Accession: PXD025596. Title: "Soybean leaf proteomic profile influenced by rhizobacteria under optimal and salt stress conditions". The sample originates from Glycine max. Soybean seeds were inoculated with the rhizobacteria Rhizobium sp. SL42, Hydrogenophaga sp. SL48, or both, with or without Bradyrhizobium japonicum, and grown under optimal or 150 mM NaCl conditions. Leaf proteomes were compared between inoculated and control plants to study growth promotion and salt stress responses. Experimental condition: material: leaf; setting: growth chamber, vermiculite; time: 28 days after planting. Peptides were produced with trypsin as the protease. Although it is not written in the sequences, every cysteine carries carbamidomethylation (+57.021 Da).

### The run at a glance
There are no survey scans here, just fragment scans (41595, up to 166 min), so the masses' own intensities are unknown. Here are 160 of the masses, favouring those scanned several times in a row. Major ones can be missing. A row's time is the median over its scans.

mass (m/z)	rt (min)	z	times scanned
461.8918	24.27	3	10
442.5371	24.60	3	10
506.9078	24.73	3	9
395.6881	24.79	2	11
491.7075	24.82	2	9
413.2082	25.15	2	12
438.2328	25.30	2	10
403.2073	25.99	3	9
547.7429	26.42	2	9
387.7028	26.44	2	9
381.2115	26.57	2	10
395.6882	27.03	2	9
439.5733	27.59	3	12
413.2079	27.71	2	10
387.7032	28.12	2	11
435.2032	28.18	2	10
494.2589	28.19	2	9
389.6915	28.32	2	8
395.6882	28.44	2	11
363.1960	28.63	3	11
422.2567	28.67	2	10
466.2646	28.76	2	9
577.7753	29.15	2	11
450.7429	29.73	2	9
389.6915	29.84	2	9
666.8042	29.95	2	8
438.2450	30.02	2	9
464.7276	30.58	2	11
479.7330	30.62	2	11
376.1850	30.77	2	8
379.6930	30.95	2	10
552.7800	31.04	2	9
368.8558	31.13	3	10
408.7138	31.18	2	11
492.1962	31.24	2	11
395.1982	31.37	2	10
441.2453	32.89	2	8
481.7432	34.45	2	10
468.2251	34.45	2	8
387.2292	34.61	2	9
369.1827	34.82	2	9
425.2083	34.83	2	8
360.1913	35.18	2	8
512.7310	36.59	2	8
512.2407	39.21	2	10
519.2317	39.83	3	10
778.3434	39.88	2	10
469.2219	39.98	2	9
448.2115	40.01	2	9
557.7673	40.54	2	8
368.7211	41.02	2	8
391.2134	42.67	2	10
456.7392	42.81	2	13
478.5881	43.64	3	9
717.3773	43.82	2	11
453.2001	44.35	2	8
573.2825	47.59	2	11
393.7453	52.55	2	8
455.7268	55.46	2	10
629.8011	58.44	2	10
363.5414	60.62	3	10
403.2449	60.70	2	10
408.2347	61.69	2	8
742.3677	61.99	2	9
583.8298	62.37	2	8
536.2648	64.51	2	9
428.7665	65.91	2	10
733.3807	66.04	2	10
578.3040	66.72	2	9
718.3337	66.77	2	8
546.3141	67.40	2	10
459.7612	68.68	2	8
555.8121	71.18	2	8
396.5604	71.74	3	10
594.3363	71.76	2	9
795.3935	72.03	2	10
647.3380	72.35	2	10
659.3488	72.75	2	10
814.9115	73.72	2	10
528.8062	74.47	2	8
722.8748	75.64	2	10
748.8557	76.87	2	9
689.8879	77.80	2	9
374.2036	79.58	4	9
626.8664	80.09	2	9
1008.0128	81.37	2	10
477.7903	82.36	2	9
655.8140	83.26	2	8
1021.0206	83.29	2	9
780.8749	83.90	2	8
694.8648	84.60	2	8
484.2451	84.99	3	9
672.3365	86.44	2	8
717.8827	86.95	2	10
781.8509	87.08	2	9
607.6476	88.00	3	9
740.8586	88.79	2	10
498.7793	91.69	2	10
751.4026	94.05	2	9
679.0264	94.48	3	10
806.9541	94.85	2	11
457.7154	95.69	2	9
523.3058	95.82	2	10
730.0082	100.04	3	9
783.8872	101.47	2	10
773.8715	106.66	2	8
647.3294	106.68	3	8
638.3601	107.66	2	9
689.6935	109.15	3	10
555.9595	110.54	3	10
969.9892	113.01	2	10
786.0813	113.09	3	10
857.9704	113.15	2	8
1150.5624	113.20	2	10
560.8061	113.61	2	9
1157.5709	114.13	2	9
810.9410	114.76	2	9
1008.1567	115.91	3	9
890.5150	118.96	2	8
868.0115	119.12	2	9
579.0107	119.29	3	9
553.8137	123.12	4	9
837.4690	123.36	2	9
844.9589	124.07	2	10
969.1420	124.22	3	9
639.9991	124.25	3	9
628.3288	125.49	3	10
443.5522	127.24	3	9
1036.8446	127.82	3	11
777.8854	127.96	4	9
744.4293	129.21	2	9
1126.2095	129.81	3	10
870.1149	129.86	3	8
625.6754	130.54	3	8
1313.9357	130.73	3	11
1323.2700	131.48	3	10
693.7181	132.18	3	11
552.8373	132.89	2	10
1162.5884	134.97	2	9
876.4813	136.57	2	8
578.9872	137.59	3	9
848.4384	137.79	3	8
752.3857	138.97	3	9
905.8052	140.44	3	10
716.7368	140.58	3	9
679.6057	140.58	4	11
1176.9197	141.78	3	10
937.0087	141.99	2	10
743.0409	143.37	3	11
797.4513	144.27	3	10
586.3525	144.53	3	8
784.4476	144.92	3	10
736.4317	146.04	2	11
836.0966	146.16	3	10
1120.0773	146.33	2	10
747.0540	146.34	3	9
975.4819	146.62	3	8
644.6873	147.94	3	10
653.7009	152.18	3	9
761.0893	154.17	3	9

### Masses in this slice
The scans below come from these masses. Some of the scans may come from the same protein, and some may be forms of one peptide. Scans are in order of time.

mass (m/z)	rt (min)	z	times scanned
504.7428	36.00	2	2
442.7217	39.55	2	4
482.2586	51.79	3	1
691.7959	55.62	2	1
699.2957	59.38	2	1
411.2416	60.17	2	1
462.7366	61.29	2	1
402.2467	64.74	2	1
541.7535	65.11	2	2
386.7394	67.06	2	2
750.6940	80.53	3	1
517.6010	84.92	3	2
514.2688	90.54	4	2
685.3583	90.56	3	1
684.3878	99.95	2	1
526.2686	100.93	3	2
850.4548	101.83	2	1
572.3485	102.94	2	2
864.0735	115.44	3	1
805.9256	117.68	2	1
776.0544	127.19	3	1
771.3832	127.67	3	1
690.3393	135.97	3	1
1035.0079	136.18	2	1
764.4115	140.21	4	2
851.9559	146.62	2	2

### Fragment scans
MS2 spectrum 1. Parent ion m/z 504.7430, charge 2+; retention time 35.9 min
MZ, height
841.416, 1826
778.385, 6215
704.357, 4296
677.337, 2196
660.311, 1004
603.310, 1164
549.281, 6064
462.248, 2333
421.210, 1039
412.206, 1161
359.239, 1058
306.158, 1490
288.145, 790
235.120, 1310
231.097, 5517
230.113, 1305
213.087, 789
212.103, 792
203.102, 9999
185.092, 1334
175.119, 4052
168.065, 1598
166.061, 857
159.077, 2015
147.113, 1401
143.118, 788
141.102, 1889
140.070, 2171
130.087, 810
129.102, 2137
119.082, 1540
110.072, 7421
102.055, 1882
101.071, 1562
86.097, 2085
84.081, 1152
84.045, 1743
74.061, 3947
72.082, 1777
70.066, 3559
Peptide matches: {"TETQSGVMR": "99%"}
Fragment matches:
72.082	imm. V
74.061	a_1
84.045	imm. E-H2O
101.071	imm. Q
102.055	imm. E
175.119	y_1
203.102	a_2
212.103	internal TQ-H2O
213.087	b_2-H2O
230.113	internal TQ
231.097	b_2
306.158	y_2
462.248	y_4
549.281	y_5
660.311	y_6-NH3
677.337	y_6
778.385	y_7
Likely interfering peptide: APHTEDAIR, 2+, precursor 505.26. Ions: y_3 359.239, y_5 603.310, y_6 704.357, y_7 841.416

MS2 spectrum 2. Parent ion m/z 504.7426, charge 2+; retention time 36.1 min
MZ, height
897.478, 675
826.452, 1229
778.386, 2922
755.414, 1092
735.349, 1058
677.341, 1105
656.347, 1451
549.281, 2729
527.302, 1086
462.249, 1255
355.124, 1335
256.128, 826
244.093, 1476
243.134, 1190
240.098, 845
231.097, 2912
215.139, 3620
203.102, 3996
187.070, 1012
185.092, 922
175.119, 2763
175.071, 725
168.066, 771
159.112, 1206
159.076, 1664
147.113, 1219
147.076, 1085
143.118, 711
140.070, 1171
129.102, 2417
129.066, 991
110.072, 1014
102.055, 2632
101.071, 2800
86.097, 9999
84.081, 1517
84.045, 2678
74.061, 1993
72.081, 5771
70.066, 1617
The same precursor as scan 1 and at about the same time. Shared peaks include that scan's b_2, y_1, y_4, y_5, y_6 and y_7.
Peptide matches: {"TETQSGVMR": "99%"}
Fragment matches:
72.081	imm. V
74.061	a_1
84.045	imm. E-H2O
101.071	imm. Q
102.055	imm. E
175.119	y_1
203.102	a_2
231.097	b_2
462.249	y_4
549.281	y_5
677.341	y_6
778.386	y_7
Likely interfering peptide: LEQDQAAVESHKR, 3+, precursor 504.26. Ions: b_2 243.134, y_4 527.302, y_5 656.347, y_6 755.414, y_7 826.452

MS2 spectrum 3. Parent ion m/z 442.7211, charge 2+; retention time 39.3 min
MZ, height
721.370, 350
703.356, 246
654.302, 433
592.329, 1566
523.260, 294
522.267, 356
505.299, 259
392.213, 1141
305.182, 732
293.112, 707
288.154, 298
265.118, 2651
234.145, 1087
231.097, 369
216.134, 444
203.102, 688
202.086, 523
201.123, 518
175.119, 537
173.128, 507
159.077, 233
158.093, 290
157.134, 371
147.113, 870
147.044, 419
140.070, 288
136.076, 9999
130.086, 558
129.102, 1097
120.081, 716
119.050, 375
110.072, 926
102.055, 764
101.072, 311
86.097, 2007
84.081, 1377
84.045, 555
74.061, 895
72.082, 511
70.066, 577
Peptide matches: {"YESLSASK": "99%"}
Fragment matches:
84.045	imm. E-H2O
84.081	imm. K-NH3
86.097	imm. L/I
102.055	imm. E
129.102	y_1-H2O
130.086	y_1-NH3
136.076	imm. Y
147.113	y_1
159.077	internal SA
173.128	internal SL-CO
201.123	internal SL
216.134	y_2-H2O
234.145	y_2
265.118	a_2
288.154	y_3-NH3
293.112	b_2
305.182	y_3
392.213	y_4
505.299	y_5
592.329	y_6
703.356	y_7-H2O
721.370	y_7

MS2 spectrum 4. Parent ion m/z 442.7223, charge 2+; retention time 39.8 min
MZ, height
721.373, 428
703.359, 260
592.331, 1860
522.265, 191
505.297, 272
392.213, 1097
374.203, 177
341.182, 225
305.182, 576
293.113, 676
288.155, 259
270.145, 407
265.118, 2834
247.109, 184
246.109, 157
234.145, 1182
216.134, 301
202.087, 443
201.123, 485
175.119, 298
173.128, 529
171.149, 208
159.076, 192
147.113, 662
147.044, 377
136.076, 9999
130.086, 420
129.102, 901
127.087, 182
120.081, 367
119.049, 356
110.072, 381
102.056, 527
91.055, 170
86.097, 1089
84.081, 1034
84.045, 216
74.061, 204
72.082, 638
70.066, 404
The same precursor as scan 3 and at about the same time. Recurring here: scan 3's b_2, y_1, y_2, y_3, y_4, y_5, y_6 and y_7.
Peptide matches: {"YESLSASK": "99%"}
Fragment matches:
84.045	imm. E-H2O
84.081	imm. K-NH3
86.097	imm. L/I
102.056	imm. E
129.102	y_1-H2O
130.086	y_1-NH3
136.076	imm. Y
147.113	y_1
159.076	internal SA
173.128	internal SL-CO
201.123	internal SL
216.134	y_2-H2O
234.145	y_2
246.109	internal SAS
265.118	a_2
288.155	y_3-NH3
293.113	b_2
305.182	y_3
374.203	y_4-H2O
392.213	y_4
505.297	y_5
592.331	y_6
703.359	y_7-H2O
721.373	y_7

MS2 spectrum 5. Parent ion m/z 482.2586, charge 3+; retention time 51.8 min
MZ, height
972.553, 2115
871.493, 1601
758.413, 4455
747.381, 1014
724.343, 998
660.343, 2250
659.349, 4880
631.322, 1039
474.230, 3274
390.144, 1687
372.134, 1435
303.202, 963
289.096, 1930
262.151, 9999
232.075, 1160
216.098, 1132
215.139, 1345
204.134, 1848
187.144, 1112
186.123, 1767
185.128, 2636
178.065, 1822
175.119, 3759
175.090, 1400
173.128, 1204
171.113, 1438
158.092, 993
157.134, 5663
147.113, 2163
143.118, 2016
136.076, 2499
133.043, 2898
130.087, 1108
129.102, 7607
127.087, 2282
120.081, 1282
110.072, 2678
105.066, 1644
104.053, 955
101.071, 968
Peptide matches: {"LACQTIVGKPDSR": "99%"}
Fragment matches:
101.071	imm. Q
133.043	imm. C(cam)
157.134	a_2
158.092	y_1-NH3
175.119	y_1
185.128	b_2
186.123	internal GK
187.144	internal TI-CO
215.139	internal TI
232.075	internal AC
262.151	y_2
289.096	internal CQ
372.134	internal CQT-H2O
390.144	internal CQT
474.230	y_4
659.349	y_6
758.413	y_7
871.493	y_8
972.553	y_9

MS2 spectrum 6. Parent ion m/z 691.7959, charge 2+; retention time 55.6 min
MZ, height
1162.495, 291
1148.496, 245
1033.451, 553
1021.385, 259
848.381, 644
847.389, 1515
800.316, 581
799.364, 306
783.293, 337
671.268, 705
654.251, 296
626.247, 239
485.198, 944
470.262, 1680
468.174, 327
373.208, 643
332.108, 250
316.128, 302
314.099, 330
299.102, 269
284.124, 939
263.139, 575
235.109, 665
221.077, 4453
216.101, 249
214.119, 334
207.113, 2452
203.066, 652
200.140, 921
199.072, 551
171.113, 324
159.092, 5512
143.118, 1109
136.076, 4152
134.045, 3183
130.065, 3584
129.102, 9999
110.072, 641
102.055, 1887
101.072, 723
Peptide matches: {"YAKPGESNWESD": "90%"}
Fragment matches:
102.055	imm. E
134.045	y_1
136.076	imm. Y
159.092	imm. W
200.140	internal AK
203.066	y_2-H2O
207.113	a_2
221.077	y_2
235.109	b_2
284.124	internal PGE
316.128	internal WE
332.108	y_3-H2O
485.198	internal PGESN
847.389	b_8
1148.496	y_10
1162.495	b_10

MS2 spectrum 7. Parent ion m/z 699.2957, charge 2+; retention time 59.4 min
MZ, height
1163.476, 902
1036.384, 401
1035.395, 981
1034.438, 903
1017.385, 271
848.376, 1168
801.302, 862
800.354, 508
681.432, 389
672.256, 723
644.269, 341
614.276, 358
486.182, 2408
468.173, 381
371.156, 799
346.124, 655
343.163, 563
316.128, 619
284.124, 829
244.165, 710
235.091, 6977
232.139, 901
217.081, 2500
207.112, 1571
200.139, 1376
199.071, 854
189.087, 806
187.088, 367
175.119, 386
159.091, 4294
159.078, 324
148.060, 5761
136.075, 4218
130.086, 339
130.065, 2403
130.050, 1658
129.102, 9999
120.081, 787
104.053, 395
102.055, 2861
Peptide matches: {"YAKPGESDWESE": "99%"}
Fragment matches:
102.055	imm. E
130.050	y_1-H2O
136.075	imm. Y
148.060	y_1
159.091	imm. W
200.139	internal AK
207.112	a_2
217.081	y_2-H2O
235.091	y_2
284.124	internal PGE
316.128	internal WE
346.124	y_3-H2O
371.156	internal PGES
486.182	internal PGESD
672.256	internal PGESDW
848.376	b_8
1017.385	y_9-H2O
1034.438	b_9
1035.395	y_9
1163.476	y_10

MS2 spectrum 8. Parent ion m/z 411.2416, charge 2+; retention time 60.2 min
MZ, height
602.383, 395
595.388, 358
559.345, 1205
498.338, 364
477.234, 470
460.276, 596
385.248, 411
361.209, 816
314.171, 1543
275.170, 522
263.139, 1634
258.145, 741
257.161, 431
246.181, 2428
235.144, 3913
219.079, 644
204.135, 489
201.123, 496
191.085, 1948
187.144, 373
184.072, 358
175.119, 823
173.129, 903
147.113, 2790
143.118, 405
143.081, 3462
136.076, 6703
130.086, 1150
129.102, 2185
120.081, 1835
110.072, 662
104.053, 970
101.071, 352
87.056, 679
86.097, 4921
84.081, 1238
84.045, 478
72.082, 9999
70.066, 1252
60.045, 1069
Peptide matches: {"VYVVDVK": "99%"}
Fragment matches:
72.082	imm. V
84.081	imm. K-NH3
129.102	y_1-H2O
130.086	y_1-NH3
136.076	imm. Y
147.113	y_1
235.144	a_2
246.181	y_2
263.139	b_2
314.171	internal VVD
361.209	y_3
460.276	y_4
477.234	internal YVVD
559.345	y_5

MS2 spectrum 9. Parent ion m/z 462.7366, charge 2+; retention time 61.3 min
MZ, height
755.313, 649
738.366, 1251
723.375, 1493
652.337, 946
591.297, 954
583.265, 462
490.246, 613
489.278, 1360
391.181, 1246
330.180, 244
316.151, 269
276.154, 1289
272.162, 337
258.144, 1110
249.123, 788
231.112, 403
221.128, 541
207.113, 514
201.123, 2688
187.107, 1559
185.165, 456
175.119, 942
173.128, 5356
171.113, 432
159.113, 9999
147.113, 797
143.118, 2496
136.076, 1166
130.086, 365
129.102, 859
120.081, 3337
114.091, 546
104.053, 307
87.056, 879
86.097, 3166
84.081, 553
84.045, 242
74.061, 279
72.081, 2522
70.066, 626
Peptide matches: {"SVFTVDEK": "99%"}
Fragment matches:
72.081	imm. V
74.061	imm. T
84.045	imm. E-H2O
84.081	imm. K-NH3
120.081	imm. F
129.102	y_1-H2O
130.086	y_1-NH3
147.113	y_1
159.113	a_2
187.107	b_2
221.128	internal FT-CO
231.112	internal FT-H2O
249.123	internal FT
258.144	y_2-H2O
276.154	y_2
316.151	internal TVD
391.181	y_3
490.246	y_4
591.297	y_5
738.366	y_6
Likely interfering peptide: SLAYGGLSR, 2+, precursor 462.25. Ions: y_1 175.119, b_2 201.123, b_3 272.162, y_5 489.278, y_6 652.337, y_7 723.375

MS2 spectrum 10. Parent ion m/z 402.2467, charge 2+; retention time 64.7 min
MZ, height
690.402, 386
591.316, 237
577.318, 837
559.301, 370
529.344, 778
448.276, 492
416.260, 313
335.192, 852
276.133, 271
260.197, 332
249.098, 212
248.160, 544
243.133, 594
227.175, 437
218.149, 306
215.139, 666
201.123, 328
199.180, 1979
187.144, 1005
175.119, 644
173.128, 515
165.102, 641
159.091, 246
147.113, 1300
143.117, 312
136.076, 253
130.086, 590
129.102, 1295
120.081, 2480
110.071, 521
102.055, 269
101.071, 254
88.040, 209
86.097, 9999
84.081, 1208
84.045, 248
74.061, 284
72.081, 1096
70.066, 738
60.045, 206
Peptide matches: {"LLELSTK": "90%", "LIEISTK": "5%"}
I/L variants: identical fragment masses.
Fragment matches under the best match:
60.045	imm. S
74.061	imm. T
84.045	imm. E-H2O
84.081	imm. K-NH3
86.097	imm. L/I
102.055	imm. E
129.102	y_1-H2O
130.086	y_1-NH3
147.113	y_1
173.128	internal LS-CO
199.180	a_2
201.123	internal LS
215.139	internal LE-CO
227.175	b_2
243.133	internal LE
248.160	y_2
335.192	y_3
448.276	y_4
577.318	y_5
690.402	y_6

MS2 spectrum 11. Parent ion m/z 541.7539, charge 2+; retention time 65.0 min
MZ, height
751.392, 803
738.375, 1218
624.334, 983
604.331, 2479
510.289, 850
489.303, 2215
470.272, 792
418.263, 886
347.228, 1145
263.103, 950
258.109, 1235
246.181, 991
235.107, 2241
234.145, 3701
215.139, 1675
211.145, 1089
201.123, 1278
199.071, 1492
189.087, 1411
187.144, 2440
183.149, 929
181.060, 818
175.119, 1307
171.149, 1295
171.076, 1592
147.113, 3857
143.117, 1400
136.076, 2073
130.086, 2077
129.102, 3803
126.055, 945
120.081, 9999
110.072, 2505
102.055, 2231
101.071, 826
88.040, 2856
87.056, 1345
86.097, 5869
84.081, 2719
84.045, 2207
Peptide matches: {"ESDFDAALSK": "99%"}
Fragment matches:
84.045	imm. E-H2O
84.081	imm. K-NH3
86.097	imm. L/I
88.040	imm. D
102.055	a_1
120.081	imm. F
129.102	y_1-H2O
130.086	y_1-NH3
147.113	y_1
189.087	a_2
199.071	b_2-H2O
201.123	internal LS
234.145	y_2
235.107	internal DF-CO
258.109	internal DAA
263.103	internal DF
347.228	y_3
418.263	y_4
489.303	y_5
604.331	y_6
751.392	y_7

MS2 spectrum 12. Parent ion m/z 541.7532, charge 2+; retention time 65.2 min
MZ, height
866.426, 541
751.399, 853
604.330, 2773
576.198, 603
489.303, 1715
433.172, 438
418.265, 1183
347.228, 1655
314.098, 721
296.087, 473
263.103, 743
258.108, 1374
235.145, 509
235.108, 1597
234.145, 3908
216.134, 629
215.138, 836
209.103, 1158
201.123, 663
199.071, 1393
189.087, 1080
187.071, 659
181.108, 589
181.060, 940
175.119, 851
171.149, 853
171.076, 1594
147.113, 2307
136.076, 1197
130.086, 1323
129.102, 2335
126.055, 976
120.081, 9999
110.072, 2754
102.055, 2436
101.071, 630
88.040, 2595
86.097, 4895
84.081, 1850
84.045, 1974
The same precursor as scan 11 and at about the same time. The peaks in common include that scan's y_1, y_2, y_3, y_4, y_5, y_6 and y_7.
Peptide matches: {"ESDFDAALSK": "99%"}
Fragment matches:
84.045	imm. E-H2O
84.081	imm. K-NH3
86.097	imm. L/I
88.040	imm. D
102.055	a_1
120.081	imm. F
129.102	y_1-H2O
130.086	y_1-NH3
147.113	y_1
187.071	internal DA
189.087	a_2
199.071	b_2-H2O
201.123	internal LS
216.134	y_2-H2O
234.145	y_2
235.108	internal DF-CO
258.108	internal DAA
263.103	internal DF
314.098	b_3-H2O
347.228	y_3
418.265	y_4
489.303	y_5
576.198	b_5-H2O
604.330	y_6
751.399	y_7
866.426	y_8

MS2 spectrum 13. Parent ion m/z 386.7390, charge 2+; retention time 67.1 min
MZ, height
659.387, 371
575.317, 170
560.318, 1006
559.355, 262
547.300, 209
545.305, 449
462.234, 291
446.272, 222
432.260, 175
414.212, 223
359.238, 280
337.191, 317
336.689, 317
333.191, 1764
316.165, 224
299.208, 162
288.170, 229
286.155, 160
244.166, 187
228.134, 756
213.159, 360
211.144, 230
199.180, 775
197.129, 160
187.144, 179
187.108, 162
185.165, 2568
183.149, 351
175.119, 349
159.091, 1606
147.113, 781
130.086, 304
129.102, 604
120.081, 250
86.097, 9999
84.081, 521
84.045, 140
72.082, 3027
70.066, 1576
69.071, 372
Peptide matches: {"IVGAVWK": "80%"}
Fragment matches:
72.082	imm. V
84.081	imm. K-NH3
86.097	imm. L/I
129.102	y_1-H2O
130.086	y_1-NH3
147.113	y_1
159.091	imm. W
185.165	a_2
213.159	b_2
228.134	internal VGA
286.155	internal VW
316.165	y_2-NH3
333.191	y_2
414.212	internal GAVW
432.260	y_3
560.318	y_5
659.387	y_6

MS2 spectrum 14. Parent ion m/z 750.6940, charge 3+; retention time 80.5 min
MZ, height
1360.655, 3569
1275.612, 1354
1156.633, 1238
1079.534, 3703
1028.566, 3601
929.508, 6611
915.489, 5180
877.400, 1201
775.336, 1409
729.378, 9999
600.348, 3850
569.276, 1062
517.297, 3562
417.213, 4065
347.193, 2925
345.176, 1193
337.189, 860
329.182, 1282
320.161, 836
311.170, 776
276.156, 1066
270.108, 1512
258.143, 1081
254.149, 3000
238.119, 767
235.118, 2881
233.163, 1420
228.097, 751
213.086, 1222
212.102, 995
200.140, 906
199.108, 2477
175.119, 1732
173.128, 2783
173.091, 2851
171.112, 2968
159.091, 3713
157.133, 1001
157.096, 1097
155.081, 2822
Peptide matches: {"ATVGPDEPHAASTTWPDGLAEK": "45%", "ATVGPDEPHAASTTWPDGIAEK": "45%"}
I/L variants: identical fragment masses.
Fragment matches under the best match:
155.081	b_2-H2O
159.091	imm. W
173.091	b_2
254.149	b_3-H2O
258.143	y_2-H2O
270.108	internal GPD
276.156	y_2
311.170	b_4-H2O
329.182	b_4
347.193	y_3
517.297	y_5
729.378	y_7
1275.612	y_12

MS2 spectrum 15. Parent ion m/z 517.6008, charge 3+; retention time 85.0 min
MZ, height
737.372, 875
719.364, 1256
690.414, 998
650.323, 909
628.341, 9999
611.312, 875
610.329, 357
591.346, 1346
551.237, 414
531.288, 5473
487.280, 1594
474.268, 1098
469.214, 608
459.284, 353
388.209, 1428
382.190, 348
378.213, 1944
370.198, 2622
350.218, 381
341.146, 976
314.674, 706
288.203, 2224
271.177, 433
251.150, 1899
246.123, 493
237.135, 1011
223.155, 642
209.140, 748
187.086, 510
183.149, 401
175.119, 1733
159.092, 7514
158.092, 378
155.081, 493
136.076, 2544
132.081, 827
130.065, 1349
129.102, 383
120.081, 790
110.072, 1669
Peptide matches: {"HLHVYSWPGGELR": "99%"}
Fragment matches:
110.072	imm. H
136.076	imm. Y
155.081	internal PG
158.092	y_1-NH3
159.092	imm. W
175.119	y_1
209.140	internal HV-CO
223.155	a_2
237.135	internal HV
251.150	b_2
271.177	y_2-NH3
288.203	y_2
314.674	y_6++
341.146	internal PGGE
350.218	internal LHV
370.198	b_3-H2O
388.209	b_3
459.284	a_4
474.268	y_4
487.280	b_4
531.288	y_5
610.329	y_6-H2O
611.312	y_6-NH3
628.341	y_6
719.364	b_6-H2O
737.372	b_6

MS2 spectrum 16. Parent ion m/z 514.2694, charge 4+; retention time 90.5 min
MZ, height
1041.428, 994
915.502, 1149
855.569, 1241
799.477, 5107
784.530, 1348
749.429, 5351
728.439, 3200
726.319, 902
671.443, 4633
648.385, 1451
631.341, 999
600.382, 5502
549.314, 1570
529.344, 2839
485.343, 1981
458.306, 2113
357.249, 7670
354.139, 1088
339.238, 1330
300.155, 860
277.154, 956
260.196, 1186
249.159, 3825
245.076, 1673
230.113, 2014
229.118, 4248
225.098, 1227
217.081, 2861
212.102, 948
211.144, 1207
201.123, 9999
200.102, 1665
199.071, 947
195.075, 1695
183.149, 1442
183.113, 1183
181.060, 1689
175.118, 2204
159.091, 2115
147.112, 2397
Peptide matches: {"TQDESWSHEVAISVKPLK": "90%"}
Fragment matches:
147.112	y_1
159.091	imm. W
212.102	b_2-H2O
230.113	b_2
260.196	y_2
339.238	y_3-H2O
354.139	internal SHE
357.249	y_3
485.343	y_4
671.443	y_6
784.530	y_7
855.569	y_8
Likely interfering peptide: DIAQAAGLLR, 2+, precursor 514.30. Ions: y_1 175.118, b_2 229.118, b_3 300.155, y_4 458.306, y_5 529.344, y_6 600.382, y_7 728.439, y_8 799.477

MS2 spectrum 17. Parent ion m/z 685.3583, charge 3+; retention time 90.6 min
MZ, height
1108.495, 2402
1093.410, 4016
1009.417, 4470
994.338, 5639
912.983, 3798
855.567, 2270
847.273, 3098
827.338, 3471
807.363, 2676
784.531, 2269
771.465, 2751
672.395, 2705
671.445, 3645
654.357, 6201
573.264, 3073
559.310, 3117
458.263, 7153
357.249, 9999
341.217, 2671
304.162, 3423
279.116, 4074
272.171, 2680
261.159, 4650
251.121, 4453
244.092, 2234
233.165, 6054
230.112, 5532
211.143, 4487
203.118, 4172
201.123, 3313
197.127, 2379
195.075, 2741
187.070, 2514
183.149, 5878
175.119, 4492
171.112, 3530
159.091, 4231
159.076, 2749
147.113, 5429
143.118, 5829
The same neutral mass as scan 16, in a different charge state and at about the same time. Recurring here: scan 16's b_2, y_1, y_3, y_6, y_7 and y_8.
Peptide matches: {"TQDESWSHEVAISVKPLK": "90%"}
Fragment matches:
147.113	y_1
159.091	imm. W
230.112	b_2
357.249	y_3
671.445	y_6
784.531	y_7
855.567	y_8
912.983	y_16++

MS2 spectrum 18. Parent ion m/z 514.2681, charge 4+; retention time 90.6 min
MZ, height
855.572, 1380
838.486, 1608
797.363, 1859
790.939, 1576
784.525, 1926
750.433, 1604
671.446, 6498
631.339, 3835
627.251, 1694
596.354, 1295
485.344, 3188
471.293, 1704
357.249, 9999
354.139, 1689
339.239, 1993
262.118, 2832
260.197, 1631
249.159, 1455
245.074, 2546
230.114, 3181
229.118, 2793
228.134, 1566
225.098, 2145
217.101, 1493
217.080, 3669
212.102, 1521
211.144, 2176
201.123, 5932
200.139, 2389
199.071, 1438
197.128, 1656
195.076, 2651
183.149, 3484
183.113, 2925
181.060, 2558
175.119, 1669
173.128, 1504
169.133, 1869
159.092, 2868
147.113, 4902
The same precursor as scan 16 and at about the same time. Shared peaks include scan 16's b_2, y_1, y_2, y_3, y_4, y_6, y_7 and y_8.
Peptide matches: {"TQDESWSHEVAISVKPLK": "99%"}
Fragment matches:
147.113	y_1
159.092	imm. W
212.102	b_2-H2O
230.114	b_2
260.197	y_2
339.239	y_3-H2O
354.139	internal SHE
357.249	y_3
485.344	y_4
627.251	b_11-NH3++
671.446	y_6
784.525	y_7
790.939	y_14++
855.572	y_8

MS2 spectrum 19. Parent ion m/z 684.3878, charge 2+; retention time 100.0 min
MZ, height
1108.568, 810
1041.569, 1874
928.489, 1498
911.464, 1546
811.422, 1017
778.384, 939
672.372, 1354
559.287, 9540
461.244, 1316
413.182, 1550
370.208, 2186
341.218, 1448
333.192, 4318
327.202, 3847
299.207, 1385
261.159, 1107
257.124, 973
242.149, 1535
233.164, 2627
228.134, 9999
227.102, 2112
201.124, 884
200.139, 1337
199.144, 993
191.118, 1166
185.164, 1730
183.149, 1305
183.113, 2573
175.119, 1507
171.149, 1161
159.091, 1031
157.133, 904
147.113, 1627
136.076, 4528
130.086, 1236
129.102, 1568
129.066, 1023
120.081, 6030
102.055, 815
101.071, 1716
Peptide matches: {"GAVVIQQLPEWK": "99%"}
Fragment matches:
101.071	a_2
102.055	imm. E
129.066	b_2
129.102	y_1-H2O
130.086	y_1-NH3
147.113	y_1
159.091	imm. W
171.149	internal VV-CO
199.144	internal VV
200.139	a_3
227.102	internal PE
228.134	b_3
242.149	internal IQ
257.124	internal QQ
299.207	a_4
327.202	b_4
333.192	y_2
341.218	internal VIQ
370.208	internal IQQ
413.182	internal PEW
559.287	y_4
672.372	y_5
911.464	y_7-NH3
928.489	y_7
1041.569	y_8

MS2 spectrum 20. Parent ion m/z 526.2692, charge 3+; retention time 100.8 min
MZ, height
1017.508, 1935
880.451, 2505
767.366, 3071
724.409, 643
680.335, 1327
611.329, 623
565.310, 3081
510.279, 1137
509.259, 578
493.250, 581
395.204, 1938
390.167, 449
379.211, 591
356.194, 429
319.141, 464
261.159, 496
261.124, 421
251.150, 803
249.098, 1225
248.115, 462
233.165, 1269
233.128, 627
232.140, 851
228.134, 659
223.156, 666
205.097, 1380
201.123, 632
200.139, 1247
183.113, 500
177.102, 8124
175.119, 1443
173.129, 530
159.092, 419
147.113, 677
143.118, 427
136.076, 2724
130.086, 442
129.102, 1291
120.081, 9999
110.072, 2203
Peptide matches: {"GFNLQHLSDGLYGR": "99%"}
Fragment matches:
110.072	imm. H
120.081	imm. F
136.076	imm. Y
173.129	internal LS-CO
175.119	y_1
177.102	a_2
183.113	internal LS-H2O
200.139	internal NL-CO
201.123	internal LS
205.097	b_2
223.156	internal HL-CO
228.134	internal NL
232.140	y_2
251.150	internal HL
319.141	b_3
356.194	internal NLQ
379.211	internal LQH
395.204	y_3
493.250	internal NLQH
509.259	y_9++
565.310	y_5
680.335	y_6
767.366	y_7
880.451	y_8
1017.508	y_9

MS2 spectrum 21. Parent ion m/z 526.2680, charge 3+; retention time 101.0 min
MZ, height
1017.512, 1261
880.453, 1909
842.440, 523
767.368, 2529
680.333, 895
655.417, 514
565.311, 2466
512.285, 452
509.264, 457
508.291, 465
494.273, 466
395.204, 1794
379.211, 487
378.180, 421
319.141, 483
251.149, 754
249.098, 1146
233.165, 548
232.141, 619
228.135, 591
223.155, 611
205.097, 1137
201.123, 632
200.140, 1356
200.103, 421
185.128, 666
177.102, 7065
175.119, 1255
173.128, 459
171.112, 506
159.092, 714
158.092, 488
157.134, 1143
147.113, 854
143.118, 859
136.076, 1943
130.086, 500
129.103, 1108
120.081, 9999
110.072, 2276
The same precursor as scan 20 and at about the same time. Recurring here: that scan's y_2, y_3, y_5, y_6, y_7, y_8, y_9 and y_9++.
Peptide matches: {"GFNLQHLSDGLYGR": "99%"}
Fragment matches:
110.072	imm. H
120.081	imm. F
136.076	imm. Y
143.118	internal GL-CO
158.092	y_1-NH3
171.112	internal GL
173.128	internal LS-CO
175.119	y_1
177.102	a_2
200.140	internal NL-CO
201.123	internal LS
205.097	b_2
223.155	internal HL-CO
228.135	internal NL
232.141	y_2
251.149	internal HL
319.141	b_3
378.180	y_3-NH3
379.211	internal LQH
395.204	y_3
508.291	y_4
509.264	y_9++
565.311	y_5
680.333	y_6
767.368	y_7
880.453	y_8
1017.512	y_9

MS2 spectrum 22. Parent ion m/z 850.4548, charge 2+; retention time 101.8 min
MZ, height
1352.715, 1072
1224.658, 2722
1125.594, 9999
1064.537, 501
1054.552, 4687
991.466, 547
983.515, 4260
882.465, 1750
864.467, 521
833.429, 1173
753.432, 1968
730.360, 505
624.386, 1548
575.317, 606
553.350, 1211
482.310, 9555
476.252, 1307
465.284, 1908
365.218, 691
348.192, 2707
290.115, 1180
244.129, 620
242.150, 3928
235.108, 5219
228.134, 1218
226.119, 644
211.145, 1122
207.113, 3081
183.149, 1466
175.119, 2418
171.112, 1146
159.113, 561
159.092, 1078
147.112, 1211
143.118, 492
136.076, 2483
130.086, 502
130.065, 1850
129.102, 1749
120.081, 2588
Peptide matches: {"SFLQVAATEEAAPPLR": "99%"}
Fragment matches:
120.081	imm. F
143.118	internal VA-CO
171.112	internal VA
175.119	y_1
183.149	internal PL-CO
207.113	a_2
211.145	internal PL
226.119	internal AAT-H2O
228.134	internal QV
235.108	b_2
242.150	internal LQ
244.129	internal AAT
348.192	b_3
465.284	y_4-NH3
476.252	b_4
482.310	y_4
553.350	y_5
575.317	b_5
624.386	y_6
753.432	y_7
864.467	y_8-H2O
882.465	y_8
983.515	y_9
1054.552	y_10
1125.594	y_11
1224.658	y_12
1352.715	y_13

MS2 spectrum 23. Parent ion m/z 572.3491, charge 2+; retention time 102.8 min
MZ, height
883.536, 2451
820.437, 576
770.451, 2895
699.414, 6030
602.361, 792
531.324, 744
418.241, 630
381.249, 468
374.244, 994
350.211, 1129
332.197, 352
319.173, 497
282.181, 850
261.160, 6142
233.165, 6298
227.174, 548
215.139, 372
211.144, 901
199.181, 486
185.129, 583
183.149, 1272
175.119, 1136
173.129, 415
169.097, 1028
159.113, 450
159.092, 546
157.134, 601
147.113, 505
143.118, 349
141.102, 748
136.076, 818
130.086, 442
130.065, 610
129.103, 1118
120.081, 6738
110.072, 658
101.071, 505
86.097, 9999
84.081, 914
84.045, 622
Peptide matches: {"FLIAPALVSGR": "99%"}
Fragment matches:
86.097	imm. L/I
120.081	imm. F
141.102	internal AP-CO
157.134	internal IA-CO
169.097	internal AP
175.119	y_1
185.129	internal IA
199.181	internal LI-CO
227.174	internal LI
233.165	a_2
261.160	b_2
282.181	internal IAP
319.173	y_3
350.211	y_7++
374.244	b_3
381.249	internal PALV
418.241	y_4
531.324	y_5
602.361	y_6
699.414	y_7
770.451	y_8
883.536	y_9

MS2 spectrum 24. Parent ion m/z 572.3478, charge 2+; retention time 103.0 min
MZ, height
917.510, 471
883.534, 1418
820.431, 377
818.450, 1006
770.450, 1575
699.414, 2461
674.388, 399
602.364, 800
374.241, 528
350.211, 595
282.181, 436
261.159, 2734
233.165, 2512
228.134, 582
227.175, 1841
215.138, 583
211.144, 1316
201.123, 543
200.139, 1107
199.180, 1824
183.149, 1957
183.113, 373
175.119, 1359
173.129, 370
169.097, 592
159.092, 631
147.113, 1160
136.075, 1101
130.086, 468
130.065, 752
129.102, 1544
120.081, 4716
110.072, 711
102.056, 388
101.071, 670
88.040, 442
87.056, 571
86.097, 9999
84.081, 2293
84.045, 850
The same precursor as scan 23 and at about the same time. Shared peaks include scan 23's b_2, b_3, y_1, y_6, y_7, y_7++, y_8 and y_9.
Peptide matches: {"FLIAPALVSGR": "99%"}
Fragment matches:
86.097	imm. L/I
120.081	imm. F
169.097	internal AP
175.119	y_1
199.180	internal LI-CO
227.175	internal LI
233.165	a_2
261.159	b_2
282.181	internal IAP
350.211	y_7++
374.241	b_3
602.364	y_6
699.414	y_7
770.450	y_8
883.534	y_9

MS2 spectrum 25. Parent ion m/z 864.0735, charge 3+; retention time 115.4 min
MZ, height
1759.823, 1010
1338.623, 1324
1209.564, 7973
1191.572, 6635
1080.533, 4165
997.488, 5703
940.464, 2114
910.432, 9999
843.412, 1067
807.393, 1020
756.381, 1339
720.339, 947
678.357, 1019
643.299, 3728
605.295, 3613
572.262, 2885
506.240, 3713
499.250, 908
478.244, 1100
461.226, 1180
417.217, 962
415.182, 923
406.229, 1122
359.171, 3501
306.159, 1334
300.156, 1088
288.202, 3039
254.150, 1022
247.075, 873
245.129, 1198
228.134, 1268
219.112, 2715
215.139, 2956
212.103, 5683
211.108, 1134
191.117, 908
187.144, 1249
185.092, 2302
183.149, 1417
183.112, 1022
Peptide matches: {"INPNFFVDFGTEPDGPSLAHEMR": "99%"}
Fragment matches:
185.092	internal PS
211.108	b_2-NH3
212.103	internal NP
228.134	b_2
306.159	y_2
359.171	internal PNF
499.250	y_9++
506.240	internal PNFF
572.262	y_4
605.295	y_11++
643.299	y_5
720.339	y_13++
756.381	y_6
843.412	y_7
940.464	y_8
997.488	y_9
1191.572	y_11-H2O
1209.564	y_11
1338.623	y_12

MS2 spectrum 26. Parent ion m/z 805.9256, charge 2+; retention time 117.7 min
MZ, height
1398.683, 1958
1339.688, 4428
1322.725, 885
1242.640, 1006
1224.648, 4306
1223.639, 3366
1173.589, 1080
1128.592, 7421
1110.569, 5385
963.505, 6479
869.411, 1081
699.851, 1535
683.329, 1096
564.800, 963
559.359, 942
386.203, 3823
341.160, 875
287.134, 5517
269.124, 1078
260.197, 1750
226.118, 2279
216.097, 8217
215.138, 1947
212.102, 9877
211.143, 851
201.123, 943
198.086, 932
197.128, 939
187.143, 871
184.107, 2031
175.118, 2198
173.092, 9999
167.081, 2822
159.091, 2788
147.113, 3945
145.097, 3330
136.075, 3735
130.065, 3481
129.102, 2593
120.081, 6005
Peptide matches: {"TAVPNPDDLELWLK": "99%"}
Fragment matches:
129.102	y_1-H2O
145.097	a_2
147.113	y_1
159.091	imm. W
173.092	b_2
260.197	y_2
559.359	y_4
564.800	y_9++
1128.592	y_9
1242.640	y_10
1339.688	y_11

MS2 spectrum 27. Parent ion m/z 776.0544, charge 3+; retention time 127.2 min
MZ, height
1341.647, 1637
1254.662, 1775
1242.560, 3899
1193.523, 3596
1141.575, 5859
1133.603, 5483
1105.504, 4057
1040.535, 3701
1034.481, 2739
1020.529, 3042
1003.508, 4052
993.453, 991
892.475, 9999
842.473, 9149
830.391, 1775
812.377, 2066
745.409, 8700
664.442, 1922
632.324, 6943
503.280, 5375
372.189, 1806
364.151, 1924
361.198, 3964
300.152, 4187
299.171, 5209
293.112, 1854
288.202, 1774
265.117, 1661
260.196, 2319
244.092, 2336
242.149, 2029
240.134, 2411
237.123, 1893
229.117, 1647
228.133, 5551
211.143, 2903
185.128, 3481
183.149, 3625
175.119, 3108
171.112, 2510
Peptide matches: {"EKNVEETYEALQFLENELK": "99%"}
Fragment matches:
185.128	internal AL
229.117	internal VE
237.123	internal TY-CO
240.134	b_2-H2O
242.149	internal LQ
244.092	internal EN
260.196	y_2
265.117	internal TY
293.112	internal YE
364.151	internal YEA
372.189	b_3
503.280	y_4
632.324	y_5
745.409	y_6
812.377	b_7-H2O
830.391	b_7
892.475	y_7
993.453	b_8
1003.508	y_8-NH3
1020.529	y_8
1133.603	y_9
1193.523	b_10
Likely interfering peptide: GIQITSGFFQIWR, 2+, precursor 776.92. Ions: b_2 171.112, y_1 175.119, b_3 299.171, y_2 361.198, y_8 1040.535, y_9 1141.575, y_10 1254.662

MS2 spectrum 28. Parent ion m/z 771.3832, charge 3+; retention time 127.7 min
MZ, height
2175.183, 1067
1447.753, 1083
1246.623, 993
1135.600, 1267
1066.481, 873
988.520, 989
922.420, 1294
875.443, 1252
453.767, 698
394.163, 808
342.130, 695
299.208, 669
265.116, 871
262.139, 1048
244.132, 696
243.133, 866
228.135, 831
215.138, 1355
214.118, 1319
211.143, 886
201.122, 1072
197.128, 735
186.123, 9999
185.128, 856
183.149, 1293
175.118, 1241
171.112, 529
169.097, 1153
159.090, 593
Peptide matches: {"NVEETYEALQFLENELKDK": "90%"}
Fragment matches:
185.128	internal AL
186.123	a_2
214.118	b_2
215.138	internal LE-CO
243.133	internal LE
244.132	y_2-H2O
262.139	y_2
265.116	internal TY
394.163	internal ETY
875.443	y_7
988.520	y_8
1135.600	y_9
1246.623	y_10-NH3
1447.753	y_12

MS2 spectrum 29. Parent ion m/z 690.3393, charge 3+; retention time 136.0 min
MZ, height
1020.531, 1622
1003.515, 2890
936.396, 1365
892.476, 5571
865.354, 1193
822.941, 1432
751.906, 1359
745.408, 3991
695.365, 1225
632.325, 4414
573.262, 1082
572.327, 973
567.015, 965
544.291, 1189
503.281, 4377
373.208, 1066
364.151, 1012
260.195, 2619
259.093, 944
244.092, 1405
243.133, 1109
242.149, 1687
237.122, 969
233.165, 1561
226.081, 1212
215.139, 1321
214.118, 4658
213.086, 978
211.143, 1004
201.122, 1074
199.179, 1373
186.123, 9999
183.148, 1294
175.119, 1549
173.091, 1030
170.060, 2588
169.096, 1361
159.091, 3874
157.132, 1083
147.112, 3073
Relative to scan 28, the neutral mass is about 243.13 Da lighter. Shared peaks include that scan's b_2. Shifted by that mass: scan 28's y_7 to 632.325 (y_5 here), y_9 to 892.476 (y_7 here).
Peptide matches: {"NVEETYEALQFLENELK": "99%"}
Fragment matches:
147.112	y_1
186.123	a_2
214.118	b_2
215.139	internal LE-CO
226.081	internal EN-H2O
242.149	internal LQ
243.133	internal LE
244.092	internal EN
259.093	internal EE
260.195	y_2
364.151	internal YEA
373.208	y_6++
503.281	y_4
632.325	y_5
745.408	y_6
865.354	b_7
892.476	y_7
936.396	b_8
1003.515	y_8-NH3
1020.531	y_8

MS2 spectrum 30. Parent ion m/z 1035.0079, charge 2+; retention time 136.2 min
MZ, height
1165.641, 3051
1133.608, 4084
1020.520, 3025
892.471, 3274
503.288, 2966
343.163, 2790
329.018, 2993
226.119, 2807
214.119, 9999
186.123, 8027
The same neutral mass as scan 29, in a different charge state and at about the same time. Recurring here: scan 29's b_2, y_4, y_7 and y_8.
Peptide matches: {"NVEETYEALQFLENELK": "90%"}
Fragment matches:
186.123	a_2
214.119	b_2
343.163	b_3
503.288	y_4
892.471	y_7
1020.520	y_8
1133.608	y_9

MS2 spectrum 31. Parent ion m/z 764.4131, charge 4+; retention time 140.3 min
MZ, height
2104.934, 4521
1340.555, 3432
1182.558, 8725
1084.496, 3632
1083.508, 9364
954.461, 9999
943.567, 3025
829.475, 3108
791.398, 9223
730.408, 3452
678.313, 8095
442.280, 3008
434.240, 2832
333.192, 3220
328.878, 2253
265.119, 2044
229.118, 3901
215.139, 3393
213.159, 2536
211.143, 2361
Peptide matches: {"VPVFVHNEKPIAESLVIVEYIDETWK": "90%"}
Fragment matches:
211.143	internal PI
213.159	internal LV
229.118	internal VE
333.192	y_2
434.240	y_3
678.313	y_5
791.398	y_6
954.461	y_7
1083.508	y_8
1182.558	y_9

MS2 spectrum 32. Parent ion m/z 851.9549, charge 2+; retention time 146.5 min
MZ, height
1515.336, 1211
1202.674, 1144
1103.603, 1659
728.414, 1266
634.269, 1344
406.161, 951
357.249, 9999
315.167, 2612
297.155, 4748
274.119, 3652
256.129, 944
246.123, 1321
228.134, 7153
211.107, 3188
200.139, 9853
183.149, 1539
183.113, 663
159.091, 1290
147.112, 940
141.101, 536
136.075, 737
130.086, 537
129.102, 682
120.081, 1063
Peptide matches: {"NLSWVDIFEEIPIK": "99%"}
Fragment matches:
120.081	imm. F
129.102	y_1-H2O
130.086	y_1-NH3
147.112	y_1
159.091	imm. W
200.139	a_2
211.107	b_2-NH3
228.134	b_2
246.123	internal SW-CO
274.119	internal SW
297.155	b_3-H2O
315.167	b_3
357.249	y_3
406.161	internal FEE
728.414	y_6
1103.603	y_9
1202.674	y_10

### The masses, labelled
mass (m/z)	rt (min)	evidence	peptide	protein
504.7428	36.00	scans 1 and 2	TETQSGVMR	Stromal processing peptidase, chloroplastic (I1LFY1)
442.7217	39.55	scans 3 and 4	YESLSASK	HSP26-A
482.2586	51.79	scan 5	LACQTIVGKPDSR	2Fe-2S ferredoxin-type domain-containing protein (I1MCT0)
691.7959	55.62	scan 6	YAKPGESNWESD	2Fe-2S ferredoxin-type domain-containing protein (I1MCT0)
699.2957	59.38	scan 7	YAKPGESDWESE	a variant or close relative of 2Fe-2S ferredoxin-type domain-containing protein (I1MCT0)
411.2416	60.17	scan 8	VYVVDVK	Methanethiol oxidase (I1MYB0)
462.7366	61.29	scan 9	SVFTVDEK	HSP26-A
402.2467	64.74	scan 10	LLELSTK	Fumarylacetoacetase-like C-terminal domain-containing protein (A0A0R0J7Q6)
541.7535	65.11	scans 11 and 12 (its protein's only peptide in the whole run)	ESDFDAALSK	Enoyl reductase (ER) domain-containing protein (I1LU49) (rests on one peptide)
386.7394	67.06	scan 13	IVGAVWK (uncertain)	a variant or close relative of HSP26-A, if the peptide is right
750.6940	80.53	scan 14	ATVGPDEPHAASTTWPDGLAEK (I or L uncertain)	Stromal processing peptidase, chloroplastic (I1LFY1)
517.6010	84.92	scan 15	HLHVYSWPGGELR	Methanethiol oxidase (I1MYB0)
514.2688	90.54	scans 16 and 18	TQDESWSHEVAISVKPLK	Methanethiol oxidase (I1MYB0)
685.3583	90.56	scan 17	TQDESWSHEVAISVKPLK	Methanethiol oxidase (I1MYB0)
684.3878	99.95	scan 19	GAVVIQQLPEWK	2Fe-2S ferredoxin-type domain-containing protein (I1MCT0)
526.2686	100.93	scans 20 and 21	GFNLQHLSDGLYGR	Methanethiol oxidase (I1MYB0)
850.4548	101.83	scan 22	SFLQVAATEEAAPPLR	Eukaryotic translation initiation factor 3 subunit H (C6TN20)
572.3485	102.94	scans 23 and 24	FLIAPALVSGR	a variant or close relative of Methanethiol oxidase (I1MYB0)
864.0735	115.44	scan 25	INPNFFVDFGTEPDGPSLAHEMR	Methanethiol oxidase (I1MYB0)
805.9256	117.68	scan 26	TAVPNPDDLELWLK	Fumarylacetoacetase-like C-terminal domain-containing protein (A0A0R0J7Q6)
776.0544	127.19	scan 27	EKNVEETYEALQFLENELK	HSP26-A
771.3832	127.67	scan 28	NVEETYEALQFLENELKDK	HSP26-A
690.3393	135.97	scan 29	NVEETYEALQFLENELK	HSP26-A
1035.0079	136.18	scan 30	NVEETYEALQFLENELK	HSP26-A
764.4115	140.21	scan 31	VPVFVHNEKPIAESLVIVEYIDETWK	a variant or close relative of HSP26-A
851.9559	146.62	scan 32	NLSWVDIFEEIPIK	Eukaryotic translation initiation factor 3 subunit H (C6TN20)

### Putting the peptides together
- Scans 1, 2 and 14: 2 peptides of Stromal processing peptidase, chloroplastic (LOC100809828, I1LFY1). These scans cover residues 143-164 and 776-784 of its 1257 residues.
- Scans 3, 4, 9, 27, 28, 29, 30 and 31: 6 peptides of Probable glutathione S-transferase (HSP26-A, P32110) or of its close relatives. Scan 13 may belong here too.
- Scans 5, 6, 7 and 19: 4 peptides of 2Fe-2S ferredoxin-type domain-containing protein (LOC100820264, I1MCT0) or of its close relatives.
- Scans 8, 15, 16, 17, 18, 20, 21, 23, 24 and 25: 6 peptides of Methanethiol oxidase (LOC100794235, I1MYB0) or of its close relatives.
- Scans 10 and 26: 2 peptides of Fumarylacetoacetase-like C-terminal domain-containing protein (LOC100775700, A0A0R0J7Q6). These scans cover residues 9-15 and 134-147 of its 224 residues.
- Scans 22 and 32: 2 peptides of Eukaryotic translation initiation factor 3 subunit H (LOC100795273, C6TN20). These scans cover residues 10-25 and 178-191 of its 339 residues.